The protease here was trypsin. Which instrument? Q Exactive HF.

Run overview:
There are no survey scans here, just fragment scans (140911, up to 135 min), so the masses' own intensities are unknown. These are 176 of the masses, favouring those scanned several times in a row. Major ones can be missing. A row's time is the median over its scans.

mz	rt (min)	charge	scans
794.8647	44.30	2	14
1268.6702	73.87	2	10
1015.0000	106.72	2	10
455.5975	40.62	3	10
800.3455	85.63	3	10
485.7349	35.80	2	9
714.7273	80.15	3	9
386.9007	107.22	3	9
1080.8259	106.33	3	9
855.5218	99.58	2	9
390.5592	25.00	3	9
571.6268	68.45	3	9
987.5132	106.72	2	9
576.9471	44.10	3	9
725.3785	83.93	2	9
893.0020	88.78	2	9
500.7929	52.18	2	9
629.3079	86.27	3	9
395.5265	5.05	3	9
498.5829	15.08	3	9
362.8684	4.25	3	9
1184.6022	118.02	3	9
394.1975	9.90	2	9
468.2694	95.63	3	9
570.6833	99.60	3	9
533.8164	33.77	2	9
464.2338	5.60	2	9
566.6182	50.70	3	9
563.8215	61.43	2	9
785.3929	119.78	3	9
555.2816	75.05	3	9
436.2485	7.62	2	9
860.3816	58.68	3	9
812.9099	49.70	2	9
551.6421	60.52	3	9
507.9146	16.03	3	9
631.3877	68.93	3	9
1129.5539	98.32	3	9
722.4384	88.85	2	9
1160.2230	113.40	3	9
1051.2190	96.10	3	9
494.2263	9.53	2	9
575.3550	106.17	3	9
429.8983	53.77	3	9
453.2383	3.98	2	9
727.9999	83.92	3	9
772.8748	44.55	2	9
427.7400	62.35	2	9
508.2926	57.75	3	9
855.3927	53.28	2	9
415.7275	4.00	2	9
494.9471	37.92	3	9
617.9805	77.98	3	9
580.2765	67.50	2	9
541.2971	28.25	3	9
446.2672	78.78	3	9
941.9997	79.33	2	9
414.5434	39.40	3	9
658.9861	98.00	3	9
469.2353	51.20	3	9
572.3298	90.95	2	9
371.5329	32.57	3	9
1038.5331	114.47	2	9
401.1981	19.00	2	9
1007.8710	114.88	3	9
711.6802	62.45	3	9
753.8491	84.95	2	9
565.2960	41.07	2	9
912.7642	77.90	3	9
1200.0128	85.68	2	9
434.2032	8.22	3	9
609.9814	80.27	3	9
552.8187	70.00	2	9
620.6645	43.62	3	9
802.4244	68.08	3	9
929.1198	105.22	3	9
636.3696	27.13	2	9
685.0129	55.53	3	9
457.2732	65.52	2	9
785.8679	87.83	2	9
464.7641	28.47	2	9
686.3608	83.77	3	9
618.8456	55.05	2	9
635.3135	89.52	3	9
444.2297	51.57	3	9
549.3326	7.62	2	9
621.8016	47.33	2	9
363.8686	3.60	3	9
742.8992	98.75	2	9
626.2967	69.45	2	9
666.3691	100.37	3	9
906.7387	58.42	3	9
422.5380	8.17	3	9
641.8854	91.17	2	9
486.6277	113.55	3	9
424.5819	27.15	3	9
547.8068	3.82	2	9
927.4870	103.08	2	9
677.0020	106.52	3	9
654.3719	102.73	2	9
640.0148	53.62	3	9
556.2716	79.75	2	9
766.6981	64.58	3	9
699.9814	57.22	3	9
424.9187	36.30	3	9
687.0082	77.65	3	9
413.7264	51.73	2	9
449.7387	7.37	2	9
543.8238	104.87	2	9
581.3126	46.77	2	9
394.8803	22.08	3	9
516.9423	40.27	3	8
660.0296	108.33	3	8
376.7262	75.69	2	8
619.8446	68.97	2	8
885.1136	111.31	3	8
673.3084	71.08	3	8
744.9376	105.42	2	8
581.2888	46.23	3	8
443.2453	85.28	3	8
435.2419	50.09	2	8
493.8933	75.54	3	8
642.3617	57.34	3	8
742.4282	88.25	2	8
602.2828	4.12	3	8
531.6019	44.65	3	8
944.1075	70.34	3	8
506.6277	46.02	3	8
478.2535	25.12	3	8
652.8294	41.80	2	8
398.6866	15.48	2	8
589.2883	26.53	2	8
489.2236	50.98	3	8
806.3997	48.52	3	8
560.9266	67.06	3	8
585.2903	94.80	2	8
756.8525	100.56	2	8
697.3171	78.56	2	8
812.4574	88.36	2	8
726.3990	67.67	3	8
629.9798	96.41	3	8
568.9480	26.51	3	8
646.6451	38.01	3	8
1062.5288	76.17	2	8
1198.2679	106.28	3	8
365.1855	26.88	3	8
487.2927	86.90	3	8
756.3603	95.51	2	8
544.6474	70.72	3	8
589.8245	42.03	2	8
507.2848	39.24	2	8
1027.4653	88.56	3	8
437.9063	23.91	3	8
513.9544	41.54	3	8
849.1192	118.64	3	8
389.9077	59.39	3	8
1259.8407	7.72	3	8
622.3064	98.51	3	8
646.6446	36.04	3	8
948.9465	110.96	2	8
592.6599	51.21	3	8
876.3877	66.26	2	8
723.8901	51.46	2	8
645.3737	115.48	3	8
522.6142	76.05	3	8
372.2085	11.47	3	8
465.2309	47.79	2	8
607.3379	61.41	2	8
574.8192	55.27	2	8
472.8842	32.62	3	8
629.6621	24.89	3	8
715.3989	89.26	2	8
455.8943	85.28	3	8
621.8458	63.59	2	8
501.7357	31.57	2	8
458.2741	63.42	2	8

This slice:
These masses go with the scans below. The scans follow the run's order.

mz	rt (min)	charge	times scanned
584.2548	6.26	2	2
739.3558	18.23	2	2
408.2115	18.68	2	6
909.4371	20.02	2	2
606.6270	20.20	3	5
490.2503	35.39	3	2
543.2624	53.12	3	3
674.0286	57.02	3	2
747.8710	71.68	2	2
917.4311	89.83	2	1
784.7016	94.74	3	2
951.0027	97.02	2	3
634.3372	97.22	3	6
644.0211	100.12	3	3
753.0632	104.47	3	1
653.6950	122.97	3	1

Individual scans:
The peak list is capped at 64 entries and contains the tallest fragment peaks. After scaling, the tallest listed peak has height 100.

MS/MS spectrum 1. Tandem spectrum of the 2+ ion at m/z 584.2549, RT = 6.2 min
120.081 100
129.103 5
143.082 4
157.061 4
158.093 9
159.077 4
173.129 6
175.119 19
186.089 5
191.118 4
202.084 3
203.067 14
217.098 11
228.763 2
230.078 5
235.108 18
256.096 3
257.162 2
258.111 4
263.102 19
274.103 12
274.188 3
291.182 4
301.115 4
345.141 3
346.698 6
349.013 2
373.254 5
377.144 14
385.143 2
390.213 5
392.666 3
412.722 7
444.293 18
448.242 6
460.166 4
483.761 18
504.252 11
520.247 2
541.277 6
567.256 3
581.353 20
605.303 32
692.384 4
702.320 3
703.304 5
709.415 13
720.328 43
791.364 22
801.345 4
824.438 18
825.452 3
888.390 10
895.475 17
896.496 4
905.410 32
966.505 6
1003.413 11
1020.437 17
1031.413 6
Best match: no peptide assigned

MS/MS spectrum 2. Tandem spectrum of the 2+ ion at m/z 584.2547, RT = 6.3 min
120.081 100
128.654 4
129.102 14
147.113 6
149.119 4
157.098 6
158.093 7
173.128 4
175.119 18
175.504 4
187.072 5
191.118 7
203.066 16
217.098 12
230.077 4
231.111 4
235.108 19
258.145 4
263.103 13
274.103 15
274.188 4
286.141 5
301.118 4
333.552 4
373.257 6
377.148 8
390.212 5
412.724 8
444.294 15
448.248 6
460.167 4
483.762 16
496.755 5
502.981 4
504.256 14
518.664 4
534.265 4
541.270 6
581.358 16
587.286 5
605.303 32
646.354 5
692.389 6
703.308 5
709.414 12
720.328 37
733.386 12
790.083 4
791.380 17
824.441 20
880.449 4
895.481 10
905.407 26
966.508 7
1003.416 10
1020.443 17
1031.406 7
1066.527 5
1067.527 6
Best match: no peptide assigned

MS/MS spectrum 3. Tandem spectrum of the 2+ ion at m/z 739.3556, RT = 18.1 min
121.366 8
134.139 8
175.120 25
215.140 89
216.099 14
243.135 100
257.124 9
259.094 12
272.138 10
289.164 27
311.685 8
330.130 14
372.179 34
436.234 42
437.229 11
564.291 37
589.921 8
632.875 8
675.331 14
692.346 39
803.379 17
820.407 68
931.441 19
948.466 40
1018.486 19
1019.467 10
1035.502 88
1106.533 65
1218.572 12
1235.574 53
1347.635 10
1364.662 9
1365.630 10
Best match: LEEASQQQQFNR
Estimated confidence: near certain
Could also be: none
Explained peaks:
- 175.120: y1
- 215.140: a2
- 216.099: internal SQ
- 243.135: b2
- 257.124: internal QQ
- 259.094: internal EE
- 272.138: y2-NH3
- 289.164: y2
- 330.130: internal EEA
- 372.179: b3
- 436.234: y3
- 564.291: y4
- 675.331: y5-NH3
- 692.346: y5
- 803.379: y6-NH3
- 820.407: y6
- 931.441: y7-NH3
- 948.466: y7
- 1018.486: y8-NH3
- 1035.502: y8
- 1106.533: y9
- 1235.574: y10

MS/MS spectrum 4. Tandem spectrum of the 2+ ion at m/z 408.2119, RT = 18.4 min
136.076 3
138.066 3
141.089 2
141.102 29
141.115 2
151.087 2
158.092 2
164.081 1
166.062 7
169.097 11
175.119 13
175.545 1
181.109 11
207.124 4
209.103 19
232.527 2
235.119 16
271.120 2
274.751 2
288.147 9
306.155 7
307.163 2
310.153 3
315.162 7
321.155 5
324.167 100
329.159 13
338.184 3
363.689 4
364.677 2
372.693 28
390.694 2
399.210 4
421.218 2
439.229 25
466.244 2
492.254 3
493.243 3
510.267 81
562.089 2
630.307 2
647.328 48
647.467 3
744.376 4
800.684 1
Best match: APHTAYR
Estimated confidence: very likely
Could also be: APHATYR - long shot
These differ by one swap of neighbours.
Explained peaks (best match):
- 136.076: imm. Y
- 141.102: a2
- 151.087: b2-H2O
- 158.092: y1-NH3
- 169.097: b2
- 175.119: y1
- 207.124: internal PH-CO
- 235.119: internal PH
- 288.147: b3-H2O
- 306.155: b3
- 310.153: internal HTA
- 315.162: y5-H2O 2+
- 321.155: b6 2+
- 324.167: y5 2+
- 338.184: y2
- 363.689: y6-H2O 2+
- 372.693: y6 2+
- 399.210: parent-H2O 2+
- 492.254: y4-H2O
- 493.243: y4-NH3
- 510.267: y4
- 647.328: y5
- 744.376: y6

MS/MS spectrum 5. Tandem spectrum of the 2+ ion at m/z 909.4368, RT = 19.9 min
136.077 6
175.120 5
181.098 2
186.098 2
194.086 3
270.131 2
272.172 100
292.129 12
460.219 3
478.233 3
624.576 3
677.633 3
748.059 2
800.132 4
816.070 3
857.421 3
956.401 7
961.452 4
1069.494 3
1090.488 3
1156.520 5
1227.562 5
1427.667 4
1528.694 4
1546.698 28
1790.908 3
Best match: YQVSIHETED[+14.0157]KSDPR
Estimated confidence: long shot
Could also be: YQVSIHETEDKSD[+14.0157]PR - long shot; YQVSIHETEDK[+14.0157]SDPR - long shot; YQVSIHETE[+14.0157]DKSDPR - long shot
The fragments leave the site open.
Explained peaks (best match):
- 136.077: imm. Y
- 175.120: y1
- 272.172: y2
- 292.129: b2
- 460.219: b4-H2O
- 478.233: b4
- 857.421: b7
- 961.452: y8
- 1069.494: b9-H2O
- 1090.488: y9
- 1227.562: y10
- 1427.667: y12
- 1528.694: b13-H2O
- 1546.698: b13

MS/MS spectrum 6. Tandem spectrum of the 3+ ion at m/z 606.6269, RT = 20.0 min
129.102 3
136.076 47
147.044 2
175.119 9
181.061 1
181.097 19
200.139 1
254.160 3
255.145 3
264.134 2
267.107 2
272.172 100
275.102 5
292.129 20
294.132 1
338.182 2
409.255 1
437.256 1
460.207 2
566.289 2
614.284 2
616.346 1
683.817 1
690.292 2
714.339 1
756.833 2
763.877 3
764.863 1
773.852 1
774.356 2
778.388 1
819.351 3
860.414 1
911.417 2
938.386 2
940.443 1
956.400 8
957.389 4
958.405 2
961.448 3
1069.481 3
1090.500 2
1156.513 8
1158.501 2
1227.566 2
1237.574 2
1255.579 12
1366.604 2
Best match: YQVSIHETEDKSD[+14.0157]PR
Estimated confidence: likely
Could also be: YQVSIHETEDK[+14.0157]SDPR - long shot; YQVSIHETED[+14.0157]KSDPR - long shot
The fragments leave the site open.
Explained peaks (best match):
- 136.076: imm. Y
- 175.119: y1
- 254.160: y2-H2O
- 255.145: y2-NH3
- 264.134: a2
- 267.107: internal HE
- 272.172: y2
- 275.102: b2-NH3
- 292.129: b2
- 338.182: internal SIH
- 460.207: internal EDKS
- 614.284: y10 2+
- 616.346: y5
- 714.339: y12 2+
- 763.877: y13 2+
- 773.852: b13 2+
- 774.356: b13 2+ M+1
- 860.414: y7
- 940.443: b8-H2O
- 961.448: y8
- 1069.481: b9-H2O
- 1090.500: y9
- 1227.566: y10

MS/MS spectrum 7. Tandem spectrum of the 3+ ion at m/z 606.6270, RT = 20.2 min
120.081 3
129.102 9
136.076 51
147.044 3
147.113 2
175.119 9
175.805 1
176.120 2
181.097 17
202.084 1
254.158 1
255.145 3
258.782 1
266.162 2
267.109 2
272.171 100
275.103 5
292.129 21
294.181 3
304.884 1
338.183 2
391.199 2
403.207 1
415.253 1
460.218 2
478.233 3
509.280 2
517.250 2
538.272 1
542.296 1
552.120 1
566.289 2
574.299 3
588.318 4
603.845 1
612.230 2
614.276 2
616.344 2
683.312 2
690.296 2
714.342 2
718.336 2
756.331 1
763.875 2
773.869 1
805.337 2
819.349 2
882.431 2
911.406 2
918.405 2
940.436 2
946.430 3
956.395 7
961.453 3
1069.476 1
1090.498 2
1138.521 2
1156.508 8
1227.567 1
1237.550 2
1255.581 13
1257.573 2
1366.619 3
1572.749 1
Best match: YQVSIHETEDKSD[+14.0157]PR
Estimated confidence: likely
Could also be: YQVSIHETEDK[+14.0157]SDPR - long shot
The fragments leave the site open.
Explained peaks (best match):
- 136.076: imm. Y
- 175.119: y1
- 255.145: y2-NH3
- 267.109: internal HE
- 272.171: y2
- 275.103: b2-NH3
- 292.129: b2
- 338.183: internal SIH
- 391.199: b3
- 460.218: b4-H2O
- 478.233: b4
- 614.276: y10 2+
- 616.344: y5
- 714.342: y12 2+
- 763.875: y13 2+
- 773.869: b13 2+
- 940.436: b8-H2O
- 961.453: y8
- 1069.476: b9-H2O
- 1090.498: y9
- 1227.567: y10

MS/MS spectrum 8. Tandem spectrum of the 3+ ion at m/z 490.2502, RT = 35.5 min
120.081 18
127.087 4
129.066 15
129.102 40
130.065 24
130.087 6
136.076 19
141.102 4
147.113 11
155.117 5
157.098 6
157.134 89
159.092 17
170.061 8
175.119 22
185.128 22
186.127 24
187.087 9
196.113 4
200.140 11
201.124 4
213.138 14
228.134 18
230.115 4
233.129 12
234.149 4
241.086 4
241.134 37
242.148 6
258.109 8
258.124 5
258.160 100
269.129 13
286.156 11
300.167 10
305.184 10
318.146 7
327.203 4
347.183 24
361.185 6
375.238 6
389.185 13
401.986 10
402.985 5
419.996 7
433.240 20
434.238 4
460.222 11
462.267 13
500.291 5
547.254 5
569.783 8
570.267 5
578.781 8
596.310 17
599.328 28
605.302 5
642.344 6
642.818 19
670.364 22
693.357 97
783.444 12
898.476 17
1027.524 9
Best match: AIGAEEDLAHSSIR
Estimated confidence: near certain
Could also be: none
Explained peaks:
- 157.134: a2
- 175.119: y1
- 185.128: b2
- 242.148: b3
- 258.109: internal GAE
- 300.167: y5 2+
- 375.238: y3
- 462.267: y4
- 569.783: y10-H2O 2+
- 570.267: y10-NH3 2+
- 578.781: y10 2+
- 599.328: y5
- 605.302: y11-H2O 2+
- 642.818: y12 2+
- 670.364: y6
- 783.444: y7
- 898.476: y8
- 1027.524: y9

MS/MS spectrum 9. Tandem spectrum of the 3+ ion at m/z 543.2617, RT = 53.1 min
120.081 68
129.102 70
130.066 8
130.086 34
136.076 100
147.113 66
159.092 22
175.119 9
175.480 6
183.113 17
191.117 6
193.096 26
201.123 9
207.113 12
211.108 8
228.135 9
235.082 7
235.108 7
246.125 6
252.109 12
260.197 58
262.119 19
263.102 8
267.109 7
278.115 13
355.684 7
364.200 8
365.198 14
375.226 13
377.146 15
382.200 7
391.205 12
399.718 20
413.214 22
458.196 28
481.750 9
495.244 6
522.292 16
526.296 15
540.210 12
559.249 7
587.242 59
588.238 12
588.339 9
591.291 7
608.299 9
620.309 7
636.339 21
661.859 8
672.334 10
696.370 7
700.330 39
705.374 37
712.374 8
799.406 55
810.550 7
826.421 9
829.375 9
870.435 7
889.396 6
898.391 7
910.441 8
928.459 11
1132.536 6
Best match: RDADELESWIHEK
Estimated confidence: near certain
Could also be: none
Explained peaks:
- 129.102: y1-H2O
- 130.066: y2-NH3 2+
- 130.086: y1-NH3
- 147.113: y1
- 159.092: imm. W
- 207.113: y3 2+
- 391.205: y6-H2O 2+
- 413.214: y3
- 458.196: b4
- 526.296: y4
- 559.249: a5
- 587.242: b5
- 672.334: a6
- 700.330: b6
- 712.374: y5
- 799.406: y6
- 829.375: b7
- 898.391: b8-H2O
- 910.441: y7-H2O
- 928.459: y7

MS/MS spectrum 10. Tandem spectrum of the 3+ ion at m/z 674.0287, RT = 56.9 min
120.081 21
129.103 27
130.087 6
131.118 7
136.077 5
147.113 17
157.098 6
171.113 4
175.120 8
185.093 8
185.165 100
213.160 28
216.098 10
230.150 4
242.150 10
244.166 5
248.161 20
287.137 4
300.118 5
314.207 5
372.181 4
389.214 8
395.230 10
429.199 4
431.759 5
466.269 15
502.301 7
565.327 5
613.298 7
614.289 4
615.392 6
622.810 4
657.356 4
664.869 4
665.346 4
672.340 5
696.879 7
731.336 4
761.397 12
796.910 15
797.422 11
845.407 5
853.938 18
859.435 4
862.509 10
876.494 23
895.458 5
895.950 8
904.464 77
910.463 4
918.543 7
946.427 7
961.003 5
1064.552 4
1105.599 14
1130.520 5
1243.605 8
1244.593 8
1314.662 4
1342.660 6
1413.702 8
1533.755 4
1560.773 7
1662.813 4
Best match: VITNAEGDRTTPSIVAFTK
Estimated confidence: near certain
Could also be: none
Explained peaks:
- 120.081: imm. F
- 129.103: y1-H2O
- 130.087: y1-NH3
- 147.113: y1
- 157.098: internal PS-CO
- 171.113: internal VA
- 185.093: internal PS
- 185.165: a2
- 213.160: b2
- 216.098: internal TN
- 230.150: y2-H2O
- 248.161: y2
- 287.137: internal TNA
- 314.207: b3
- 395.230: y3
- 431.759: y8 2+
- 466.269: y4
- 565.327: y5
- 696.879: y13 2+
- 761.397: y14 2+
- 796.910: y15 2+
- 853.938: y16 2+
- 862.509: y8
- 895.458: y17-H2O 2+
- 895.950: y17-NH3 2+
- 904.464: y17 2+
- 961.003: y18 2+
- 1314.662: a13
- 1342.660: b13

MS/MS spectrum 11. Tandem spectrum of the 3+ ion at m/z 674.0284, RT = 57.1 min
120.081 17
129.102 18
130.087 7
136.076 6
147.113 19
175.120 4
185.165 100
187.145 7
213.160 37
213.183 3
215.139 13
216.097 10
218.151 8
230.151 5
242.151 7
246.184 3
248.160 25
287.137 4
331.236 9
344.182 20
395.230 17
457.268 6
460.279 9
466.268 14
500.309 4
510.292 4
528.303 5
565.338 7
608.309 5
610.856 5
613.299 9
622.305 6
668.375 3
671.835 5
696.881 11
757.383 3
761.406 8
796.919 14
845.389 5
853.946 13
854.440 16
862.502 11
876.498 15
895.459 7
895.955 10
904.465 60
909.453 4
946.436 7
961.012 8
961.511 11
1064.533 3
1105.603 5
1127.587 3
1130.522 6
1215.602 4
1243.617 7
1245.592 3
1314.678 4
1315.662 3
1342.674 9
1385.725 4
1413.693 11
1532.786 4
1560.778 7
Same precursor as scan 10 and at about the same time. Recurring here: scan 10's y5, y8, y13 2+, y14 2+, y15 2+, y16 2+, y17 2+ and y18 2+.
Best match: VITNAEGDRTTPSIVAFTK
Estimated confidence: near certain
Could also be: none
Explained peaks:
- 120.081: imm. F
- 129.102: y1-H2O
- 130.087: y1-NH3
- 147.113: y1
- 185.165: a2
- 187.145: internal IT-CO
- 213.160: b2
- 215.139: internal IT
- 216.097: internal TN
- 230.151: y2-H2O
- 248.160: y2
- 287.137: internal TNA
- 395.230: y3
- 466.268: y4
- 565.338: y5
- 610.856: y11 2+
- 668.375: y12 2+
- 671.835: b13 2+
- 696.881: y13 2+
- 761.406: y14 2+
- 796.919: y15 2+
- 853.946: y16 2+
- 854.440: y16 2+ M+1
- 862.502: y8
- 895.459: y17-H2O 2+
- 895.955: y17-NH3 2+
- 904.465: y17 2+
- 961.012: y18 2+
- 961.511: y18 2+ M+1
- 1314.678: a13
- 1342.674: b13

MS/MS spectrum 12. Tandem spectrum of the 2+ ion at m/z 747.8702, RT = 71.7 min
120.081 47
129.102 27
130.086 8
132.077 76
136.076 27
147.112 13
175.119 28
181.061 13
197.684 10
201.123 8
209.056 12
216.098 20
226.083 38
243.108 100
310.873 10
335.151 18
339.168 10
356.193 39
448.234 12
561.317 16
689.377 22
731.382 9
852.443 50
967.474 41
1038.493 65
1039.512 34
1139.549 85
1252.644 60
Best match: NQLTADYQLLC[+57.0215]R
Estimated confidence: near certain
Could also be: none
Explained peaks:
- 136.076: imm. Y
- 175.119: y1
- 226.083: b2-NH3
- 243.108: b2
- 335.151: y2
- 339.168: b3-NH3
- 356.193: b3
- 448.234: y3
- 561.317: y4
- 689.377: y5
- 852.443: y6
- 967.474: y7
- 1038.493: y8
- 1139.549: y9
- 1252.644: y10

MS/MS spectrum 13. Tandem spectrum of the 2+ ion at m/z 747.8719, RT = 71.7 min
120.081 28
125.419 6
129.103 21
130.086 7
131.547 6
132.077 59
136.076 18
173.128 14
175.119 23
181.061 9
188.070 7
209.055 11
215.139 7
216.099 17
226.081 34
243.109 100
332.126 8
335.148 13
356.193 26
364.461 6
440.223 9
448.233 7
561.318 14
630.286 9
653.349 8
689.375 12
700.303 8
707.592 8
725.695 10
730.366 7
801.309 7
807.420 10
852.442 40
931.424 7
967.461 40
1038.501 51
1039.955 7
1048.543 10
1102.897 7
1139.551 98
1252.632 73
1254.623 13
Same precursor as scan 12 and at about the same time. Shared peaks include scan 12's y3, y4, y5, y6, y7, y8, y9 and y10.
Best match: NQLTADYQLLC[+57.0215]R
Estimated confidence: near certain
Could also be: none
Explained peaks:
- 136.076: imm. Y
- 175.119: y1
- 215.139: internal LT
- 226.081: b2-NH3
- 243.109: b2
- 335.148: y2
- 356.193: b3
- 448.233: y3
- 561.318: y4
- 689.375: y5
- 852.442: y6
- 967.461: y7
- 1038.501: y8
- 1139.551: y9
- 1252.632: y10

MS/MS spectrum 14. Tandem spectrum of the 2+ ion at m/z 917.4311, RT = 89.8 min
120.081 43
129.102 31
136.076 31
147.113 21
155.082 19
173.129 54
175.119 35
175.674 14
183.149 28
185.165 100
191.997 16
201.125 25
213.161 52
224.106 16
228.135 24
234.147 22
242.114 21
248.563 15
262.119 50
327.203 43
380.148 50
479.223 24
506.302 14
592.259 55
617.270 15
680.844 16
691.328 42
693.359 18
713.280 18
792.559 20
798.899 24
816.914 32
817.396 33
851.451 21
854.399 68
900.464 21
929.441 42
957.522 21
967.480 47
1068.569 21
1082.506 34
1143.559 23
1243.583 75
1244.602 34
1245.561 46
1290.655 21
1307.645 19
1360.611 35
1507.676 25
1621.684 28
Best match: VINFDYDLYVNDESK
Estimated confidence: near certain
Could also be: none
Explained peaks:
- 120.081: imm. F
- 129.102: y1-H2O
- 136.076: imm. Y
- 147.113: y1
- 185.165: a2
- 213.161: b2
- 228.135: internal IN
- 234.147: y2
- 262.119: internal NF
- 327.203: b3
- 592.259: y5
- 691.328: y6
- 854.399: y7
- 967.480: y8
- 1082.506: y9
- 1143.559: b9
- 1245.561: y10
- 1360.611: y11
- 1507.676: y12
- 1621.684: y13

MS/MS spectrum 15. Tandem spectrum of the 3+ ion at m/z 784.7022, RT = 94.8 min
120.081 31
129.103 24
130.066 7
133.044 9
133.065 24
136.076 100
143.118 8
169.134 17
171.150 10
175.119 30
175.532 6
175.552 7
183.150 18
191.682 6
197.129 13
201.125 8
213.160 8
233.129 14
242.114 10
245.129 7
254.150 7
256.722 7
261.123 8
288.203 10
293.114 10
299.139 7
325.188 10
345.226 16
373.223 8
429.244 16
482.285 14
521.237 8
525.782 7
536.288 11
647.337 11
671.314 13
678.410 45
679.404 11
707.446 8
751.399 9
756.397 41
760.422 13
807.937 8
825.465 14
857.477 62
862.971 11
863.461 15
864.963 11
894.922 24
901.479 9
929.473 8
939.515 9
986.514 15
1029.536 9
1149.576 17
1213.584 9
Best match: YPVGFPFDSENC[+57.0215]NFPVHGLR
Estimated confidence: near certain
Could also be: none
Explained peaks:
- 120.081: imm. F
- 133.044: imm. C(cam)
- 136.076: imm. Y
- 175.119: y1
- 233.129: a2
- 254.150: internal PVG
- 261.123: b2
- 288.203: y2
- 345.226: y3
- 482.285: y4
- 678.410: y6
- 825.465: y7
- 894.922: y15 2+
- 939.515: y8
- 1213.584: y10

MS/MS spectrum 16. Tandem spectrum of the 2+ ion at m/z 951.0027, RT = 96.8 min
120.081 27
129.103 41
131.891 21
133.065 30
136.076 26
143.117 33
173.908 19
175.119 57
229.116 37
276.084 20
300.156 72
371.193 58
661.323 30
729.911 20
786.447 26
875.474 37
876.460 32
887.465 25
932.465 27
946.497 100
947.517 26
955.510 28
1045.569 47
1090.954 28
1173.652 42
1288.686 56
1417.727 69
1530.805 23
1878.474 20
Best match: DLAALEDKVSTLGAE[+14.0157]AQR
Estimated confidence: likely
Could also be: none
Explained peaks:
- 175.119: y1
- 229.116: b2
- 300.156: b3
- 371.193: b4
- 946.497: y9
- 955.510: b9
- 1045.569: y10
- 1173.652: y11
- 1288.686: y12
- 1417.727: y13
- 1530.805: y14

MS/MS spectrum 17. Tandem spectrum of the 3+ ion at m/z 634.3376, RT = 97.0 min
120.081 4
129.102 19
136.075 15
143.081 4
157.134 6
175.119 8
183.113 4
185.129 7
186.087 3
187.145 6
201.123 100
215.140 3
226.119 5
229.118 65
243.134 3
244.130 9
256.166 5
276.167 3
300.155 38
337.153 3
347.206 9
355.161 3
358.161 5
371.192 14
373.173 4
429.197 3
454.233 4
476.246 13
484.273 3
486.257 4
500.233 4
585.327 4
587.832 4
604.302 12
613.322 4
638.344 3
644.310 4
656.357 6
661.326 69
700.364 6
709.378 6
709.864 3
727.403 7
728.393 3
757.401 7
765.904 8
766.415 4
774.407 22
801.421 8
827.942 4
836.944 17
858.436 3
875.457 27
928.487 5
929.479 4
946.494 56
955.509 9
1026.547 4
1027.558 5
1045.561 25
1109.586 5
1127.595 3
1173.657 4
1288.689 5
Best match: DLAALEDKVSTLGAE[+14.0157]AQR
Estimated confidence: very likely
Could also be: none
Explained peaks:
- 143.081: internal AA
- 157.134: internal LA-CO
- 175.119: y1
- 185.129: internal LA
- 187.145: internal TL-CO
- 201.123: a2
- 215.140: internal TL
- 229.118: b2
- 243.134: internal LE
- 244.130: internal DK
- 256.166: internal LAA
- 300.155: b3
- 355.161: internal EDK-H2O
- 358.161: internal LED
- 371.192: b4
- 373.173: internal EDK
- 429.197: internal ALED
- 484.273: b5
- 486.257: internal LEDK
- 585.327: a6
- 613.322: b6
- 700.364: y13-H2O 2+
- 757.401: y14-NH3 2+
- 765.904: y14 2+
- 801.421: y15 2+
- 827.942: y16-H2O 2+
- 836.944: y16 2+
- 928.487: y9-H2O
- 946.494: y9
- 955.509: b9
- 1027.558: y10-H2O
- 1045.561: y10
- 1173.657: y11
- 1288.689: y12

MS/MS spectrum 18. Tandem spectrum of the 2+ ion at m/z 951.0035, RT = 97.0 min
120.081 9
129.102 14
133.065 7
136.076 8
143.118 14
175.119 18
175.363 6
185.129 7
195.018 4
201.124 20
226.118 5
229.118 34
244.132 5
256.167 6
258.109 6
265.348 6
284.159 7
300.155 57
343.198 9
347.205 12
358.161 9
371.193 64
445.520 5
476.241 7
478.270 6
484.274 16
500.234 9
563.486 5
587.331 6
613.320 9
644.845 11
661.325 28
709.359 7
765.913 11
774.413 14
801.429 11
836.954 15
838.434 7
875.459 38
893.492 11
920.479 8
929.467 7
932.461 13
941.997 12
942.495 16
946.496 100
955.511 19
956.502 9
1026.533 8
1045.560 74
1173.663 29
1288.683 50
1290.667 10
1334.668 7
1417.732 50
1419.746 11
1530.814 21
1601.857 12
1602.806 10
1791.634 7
Same neutral mass as scan 17, in a different charge state and at about the same time. Recurring here: that scan's y1, y9, y10, y11, y12, y14 2+, y15 2+ and y16 2+.
Best match: DLAALEDKVSTLGAE[+14.0157]AQR
Estimated confidence: likely
Could also be: none
Explained peaks:
- 175.119: y1
- 185.129: internal LA
- 201.124: a2
- 229.118: b2
- 256.167: internal LAA
- 300.155: b3
- 343.198: a4
- 358.161: internal LED
- 371.193: b4
- 484.274: b5
- 587.331: y11 2+
- 613.320: b6
- 644.845: y12 2+
- 709.359: y13 2+
- 765.913: y14 2+
- 801.429: y15 2+
- 836.954: y16 2+
- 838.434: b8-H2O
- 893.492: y17 2+
- 929.467: y9-NH3
- 941.997: parent-H2O 2+
- 942.495: parent-NH3 2+
- 946.496: y9
- 955.511: b9
- 1045.560: y10
- 1173.663: y11
- 1288.683: y12
- 1417.732: y13
- 1530.814: y14
- 1601.857: y15

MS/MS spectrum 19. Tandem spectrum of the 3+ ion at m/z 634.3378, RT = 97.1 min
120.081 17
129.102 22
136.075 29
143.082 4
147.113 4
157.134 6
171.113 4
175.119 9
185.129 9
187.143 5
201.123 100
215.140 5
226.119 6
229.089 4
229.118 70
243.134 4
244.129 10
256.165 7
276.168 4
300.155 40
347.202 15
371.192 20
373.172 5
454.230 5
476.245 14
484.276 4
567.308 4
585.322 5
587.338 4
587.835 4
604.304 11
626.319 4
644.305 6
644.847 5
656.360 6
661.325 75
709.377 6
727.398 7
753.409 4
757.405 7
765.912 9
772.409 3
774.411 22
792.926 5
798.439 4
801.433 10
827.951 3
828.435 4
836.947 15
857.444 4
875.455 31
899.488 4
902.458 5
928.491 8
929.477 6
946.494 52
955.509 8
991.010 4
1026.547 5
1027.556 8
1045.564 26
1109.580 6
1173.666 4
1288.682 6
Same precursor as scan 17 and at about the same time. The peaks in common include scan 17's y1, y9, y10, y11, y12, y14 2+, y15 2+ and y16 2+.
Best match: DLAALEDKVSTLGAE[+14.0157]AQR
Estimated confidence: likely
Could also be: none
Explained peaks:
- 143.082: internal AA
- 157.134: internal LA-CO
- 171.113: internal LG
- 175.119: y1
- 185.129: internal LA
- 187.143: internal TL-CO
- 201.123: a2
- 215.140: internal TL
- 229.118: b2
- 243.134: internal LE
- 244.129: internal DK
- 256.165: internal LAA
- 300.155: b3
- 371.192: b4
- 373.172: internal EDK
- 484.276: b5
- 587.338: y11 2+
- 587.835: y11 2+ M+1
- 644.847: y12 2+
- 709.377: y13 2+
- 757.405: y14-NH3 2+
- 765.912: y14 2+
- 801.433: y15 2+
- 827.951: y16-H2O 2+
- 828.435: y16-NH3 2+
- 836.947: y16 2+
- 928.491: y9-H2O
- 929.477: y9-NH3
- 946.494: y9
- 955.509: b9
- 1027.556: y10-H2O
- 1045.564: y10
- 1173.666: y11
- 1288.682: y12

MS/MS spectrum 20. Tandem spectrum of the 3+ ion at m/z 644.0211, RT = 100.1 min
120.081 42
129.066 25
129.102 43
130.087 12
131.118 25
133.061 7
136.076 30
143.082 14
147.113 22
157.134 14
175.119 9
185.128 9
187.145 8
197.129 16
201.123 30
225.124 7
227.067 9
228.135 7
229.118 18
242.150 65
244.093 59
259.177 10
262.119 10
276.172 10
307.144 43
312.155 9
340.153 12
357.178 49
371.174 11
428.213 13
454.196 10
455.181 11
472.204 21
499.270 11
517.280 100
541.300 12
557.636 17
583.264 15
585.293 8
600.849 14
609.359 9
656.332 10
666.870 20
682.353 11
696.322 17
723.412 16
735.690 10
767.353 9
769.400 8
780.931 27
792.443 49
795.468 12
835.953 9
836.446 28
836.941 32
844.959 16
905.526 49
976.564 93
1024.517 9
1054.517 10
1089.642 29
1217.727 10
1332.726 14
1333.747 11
Best match: GALQDIDQLALFKPLC[+57.0215]K
Estimated confidence: near certain
Could also be: none
Explained peaks:
- 120.081: imm. F
- 129.066: b2
- 129.102: y1-H2O
- 130.087: y1-NH3
- 147.113: y1
- 157.134: internal AL-CO
- 185.128: internal AL
- 201.123: internal DI-CO
- 229.118: internal DI
- 242.150: b3
- 244.093: internal QD
- 276.172: internal FK
- 307.144: y2
- 357.178: internal LQD
- 371.174: internal PLC[+57.0215]
- 428.213: internal ALQD
- 472.204: internal QDID
- 499.270: y4-H2O
- 517.280: y4
- 600.849: y10-NH3 2+
- 609.359: y10 2+
- 666.870: y11 2+
- 696.322: b7-NH3
- 723.412: y12 2+
- 780.931: y13 2+
- 792.443: y6
- 835.953: y14-H2O 2+
- 836.446: y14-NH3 2+
- 836.941: y14-NH3 2+ M+1
- 844.959: y14 2+
- 905.526: y7
- 976.564: y8
- 1089.642: y9
- 1332.726: y11

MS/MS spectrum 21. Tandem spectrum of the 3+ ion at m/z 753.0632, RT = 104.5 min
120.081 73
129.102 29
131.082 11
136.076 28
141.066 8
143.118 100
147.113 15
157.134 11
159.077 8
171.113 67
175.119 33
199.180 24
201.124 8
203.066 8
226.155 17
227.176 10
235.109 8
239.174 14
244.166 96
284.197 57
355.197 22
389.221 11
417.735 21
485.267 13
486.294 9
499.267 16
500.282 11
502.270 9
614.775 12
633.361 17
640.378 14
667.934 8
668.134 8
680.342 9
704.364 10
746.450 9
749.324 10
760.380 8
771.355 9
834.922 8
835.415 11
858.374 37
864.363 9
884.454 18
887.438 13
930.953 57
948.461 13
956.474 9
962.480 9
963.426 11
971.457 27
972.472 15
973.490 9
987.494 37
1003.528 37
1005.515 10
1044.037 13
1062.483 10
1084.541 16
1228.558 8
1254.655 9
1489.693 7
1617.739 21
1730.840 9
Best match: GLLLSC[+57.0215]IREPDPC[+57.0215]IFLEPK
Estimated confidence: near certain
Could also be: none
Explained peaks:
- 120.081: imm. F
- 129.102: y1-H2O
- 143.118: a2
- 147.113: y1
- 171.113: b2
- 199.180: internal LL-CO
- 201.124: internal LS
- 226.155: y2-H2O
- 227.176: internal LL
- 244.166: y2
- 284.197: b3
- 355.197: y3-H2O
- 486.294: y4
- 502.270: y8 2+
- 633.361: y5
- 746.450: y6
- 887.438: y14 2+
- 930.953: y15 2+
- 987.494: y16 2+
- 1003.528: y8
- 1044.037: y17 2+
- 1254.655: b11

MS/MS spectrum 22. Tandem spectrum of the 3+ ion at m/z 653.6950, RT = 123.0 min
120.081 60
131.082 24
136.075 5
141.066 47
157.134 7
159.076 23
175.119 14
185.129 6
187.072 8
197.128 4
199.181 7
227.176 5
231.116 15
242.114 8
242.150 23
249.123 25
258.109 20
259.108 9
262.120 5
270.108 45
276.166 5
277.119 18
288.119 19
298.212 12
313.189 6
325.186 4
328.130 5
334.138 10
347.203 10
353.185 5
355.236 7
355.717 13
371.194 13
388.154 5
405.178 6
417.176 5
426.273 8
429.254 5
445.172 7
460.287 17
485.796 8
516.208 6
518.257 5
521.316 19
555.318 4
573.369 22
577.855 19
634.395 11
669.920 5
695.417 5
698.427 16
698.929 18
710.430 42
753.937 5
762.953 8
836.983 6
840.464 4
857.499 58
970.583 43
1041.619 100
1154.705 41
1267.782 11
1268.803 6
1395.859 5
Best match: GTEFEGALIALFHLLATR
Estimated confidence: near certain
Could also be: none
Explained peaks:
- 120.081: imm. F
- 131.082: a2
- 141.066: b2-H2O
- 157.134: internal AL-CO
- 159.076: b2
- 175.119: y1
- 185.129: internal AL
- 187.072: internal EG
- 199.181: internal LI-CO
- 227.176: internal LI
- 242.150: internal GAL
- 249.123: internal EF-CO
- 258.109: internal EGA
- 259.108: internal EF-H2O
- 270.108: b3-H2O
- 276.166: y2
- 277.119: internal EF
- 288.119: b3
- 298.212: internal ALI
- 334.138: internal FEG
- 347.203: y3
- 355.236: internal GALI
- 355.717: y6 2+
- 371.194: internal EGAL
- 405.178: internal FEGA
- 417.176: b4-H2O
- 429.254: y7 2+
- 460.287: y4
- 485.796: y8 2+
- 521.316: y9 2+
- 573.369: y5
- 577.855: y10 2+
- 634.395: y11 2+
- 669.920: y12 2+
- 698.427: y13 2+
- 698.929: y13 2+ M+1
- 710.430: y6
- 753.937: y14-H2O 2+
- 762.953: y14 2+
- 840.464: y7-NH3
- 857.499: y7
- 970.583: y8
- 1041.619: y9
- 1154.705: y10
- 1267.782: y11

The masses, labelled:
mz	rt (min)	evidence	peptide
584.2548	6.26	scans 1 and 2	unlabelled
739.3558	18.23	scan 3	LEEASQQQQFNR
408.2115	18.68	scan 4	APHTAYR
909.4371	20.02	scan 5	YQVSIHETED[+14.0157]KSDPR (site uncertain)
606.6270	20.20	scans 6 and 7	YQVSIHETEDKSD[+14.0157]PR (uncertain)
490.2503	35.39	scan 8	AIGAEEDLAHSSIR
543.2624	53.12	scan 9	RDADELESWIHEK
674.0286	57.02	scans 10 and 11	VITNAEGDRTTPSIVAFTK
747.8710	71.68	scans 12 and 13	NQLTADYQLLC[+57.0215]R
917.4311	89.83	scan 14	VINFDYDLYVNDESK
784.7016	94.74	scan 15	YPVGFPFDSENC[+57.0215]NFPVHGLR
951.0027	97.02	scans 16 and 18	DLAALEDKVSTLGAE[+14.0157]AQR (uncertain)
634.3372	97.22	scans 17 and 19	DLAALEDKVSTLGAE[+14.0157]AQR
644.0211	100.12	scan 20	GALQDIDQLALFKPLC[+57.0215]K
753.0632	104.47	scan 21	GLLLSC[+57.0215]IREPDPC[+57.0215]IFLEPK
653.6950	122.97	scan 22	GTEFEGALIALFHLLATR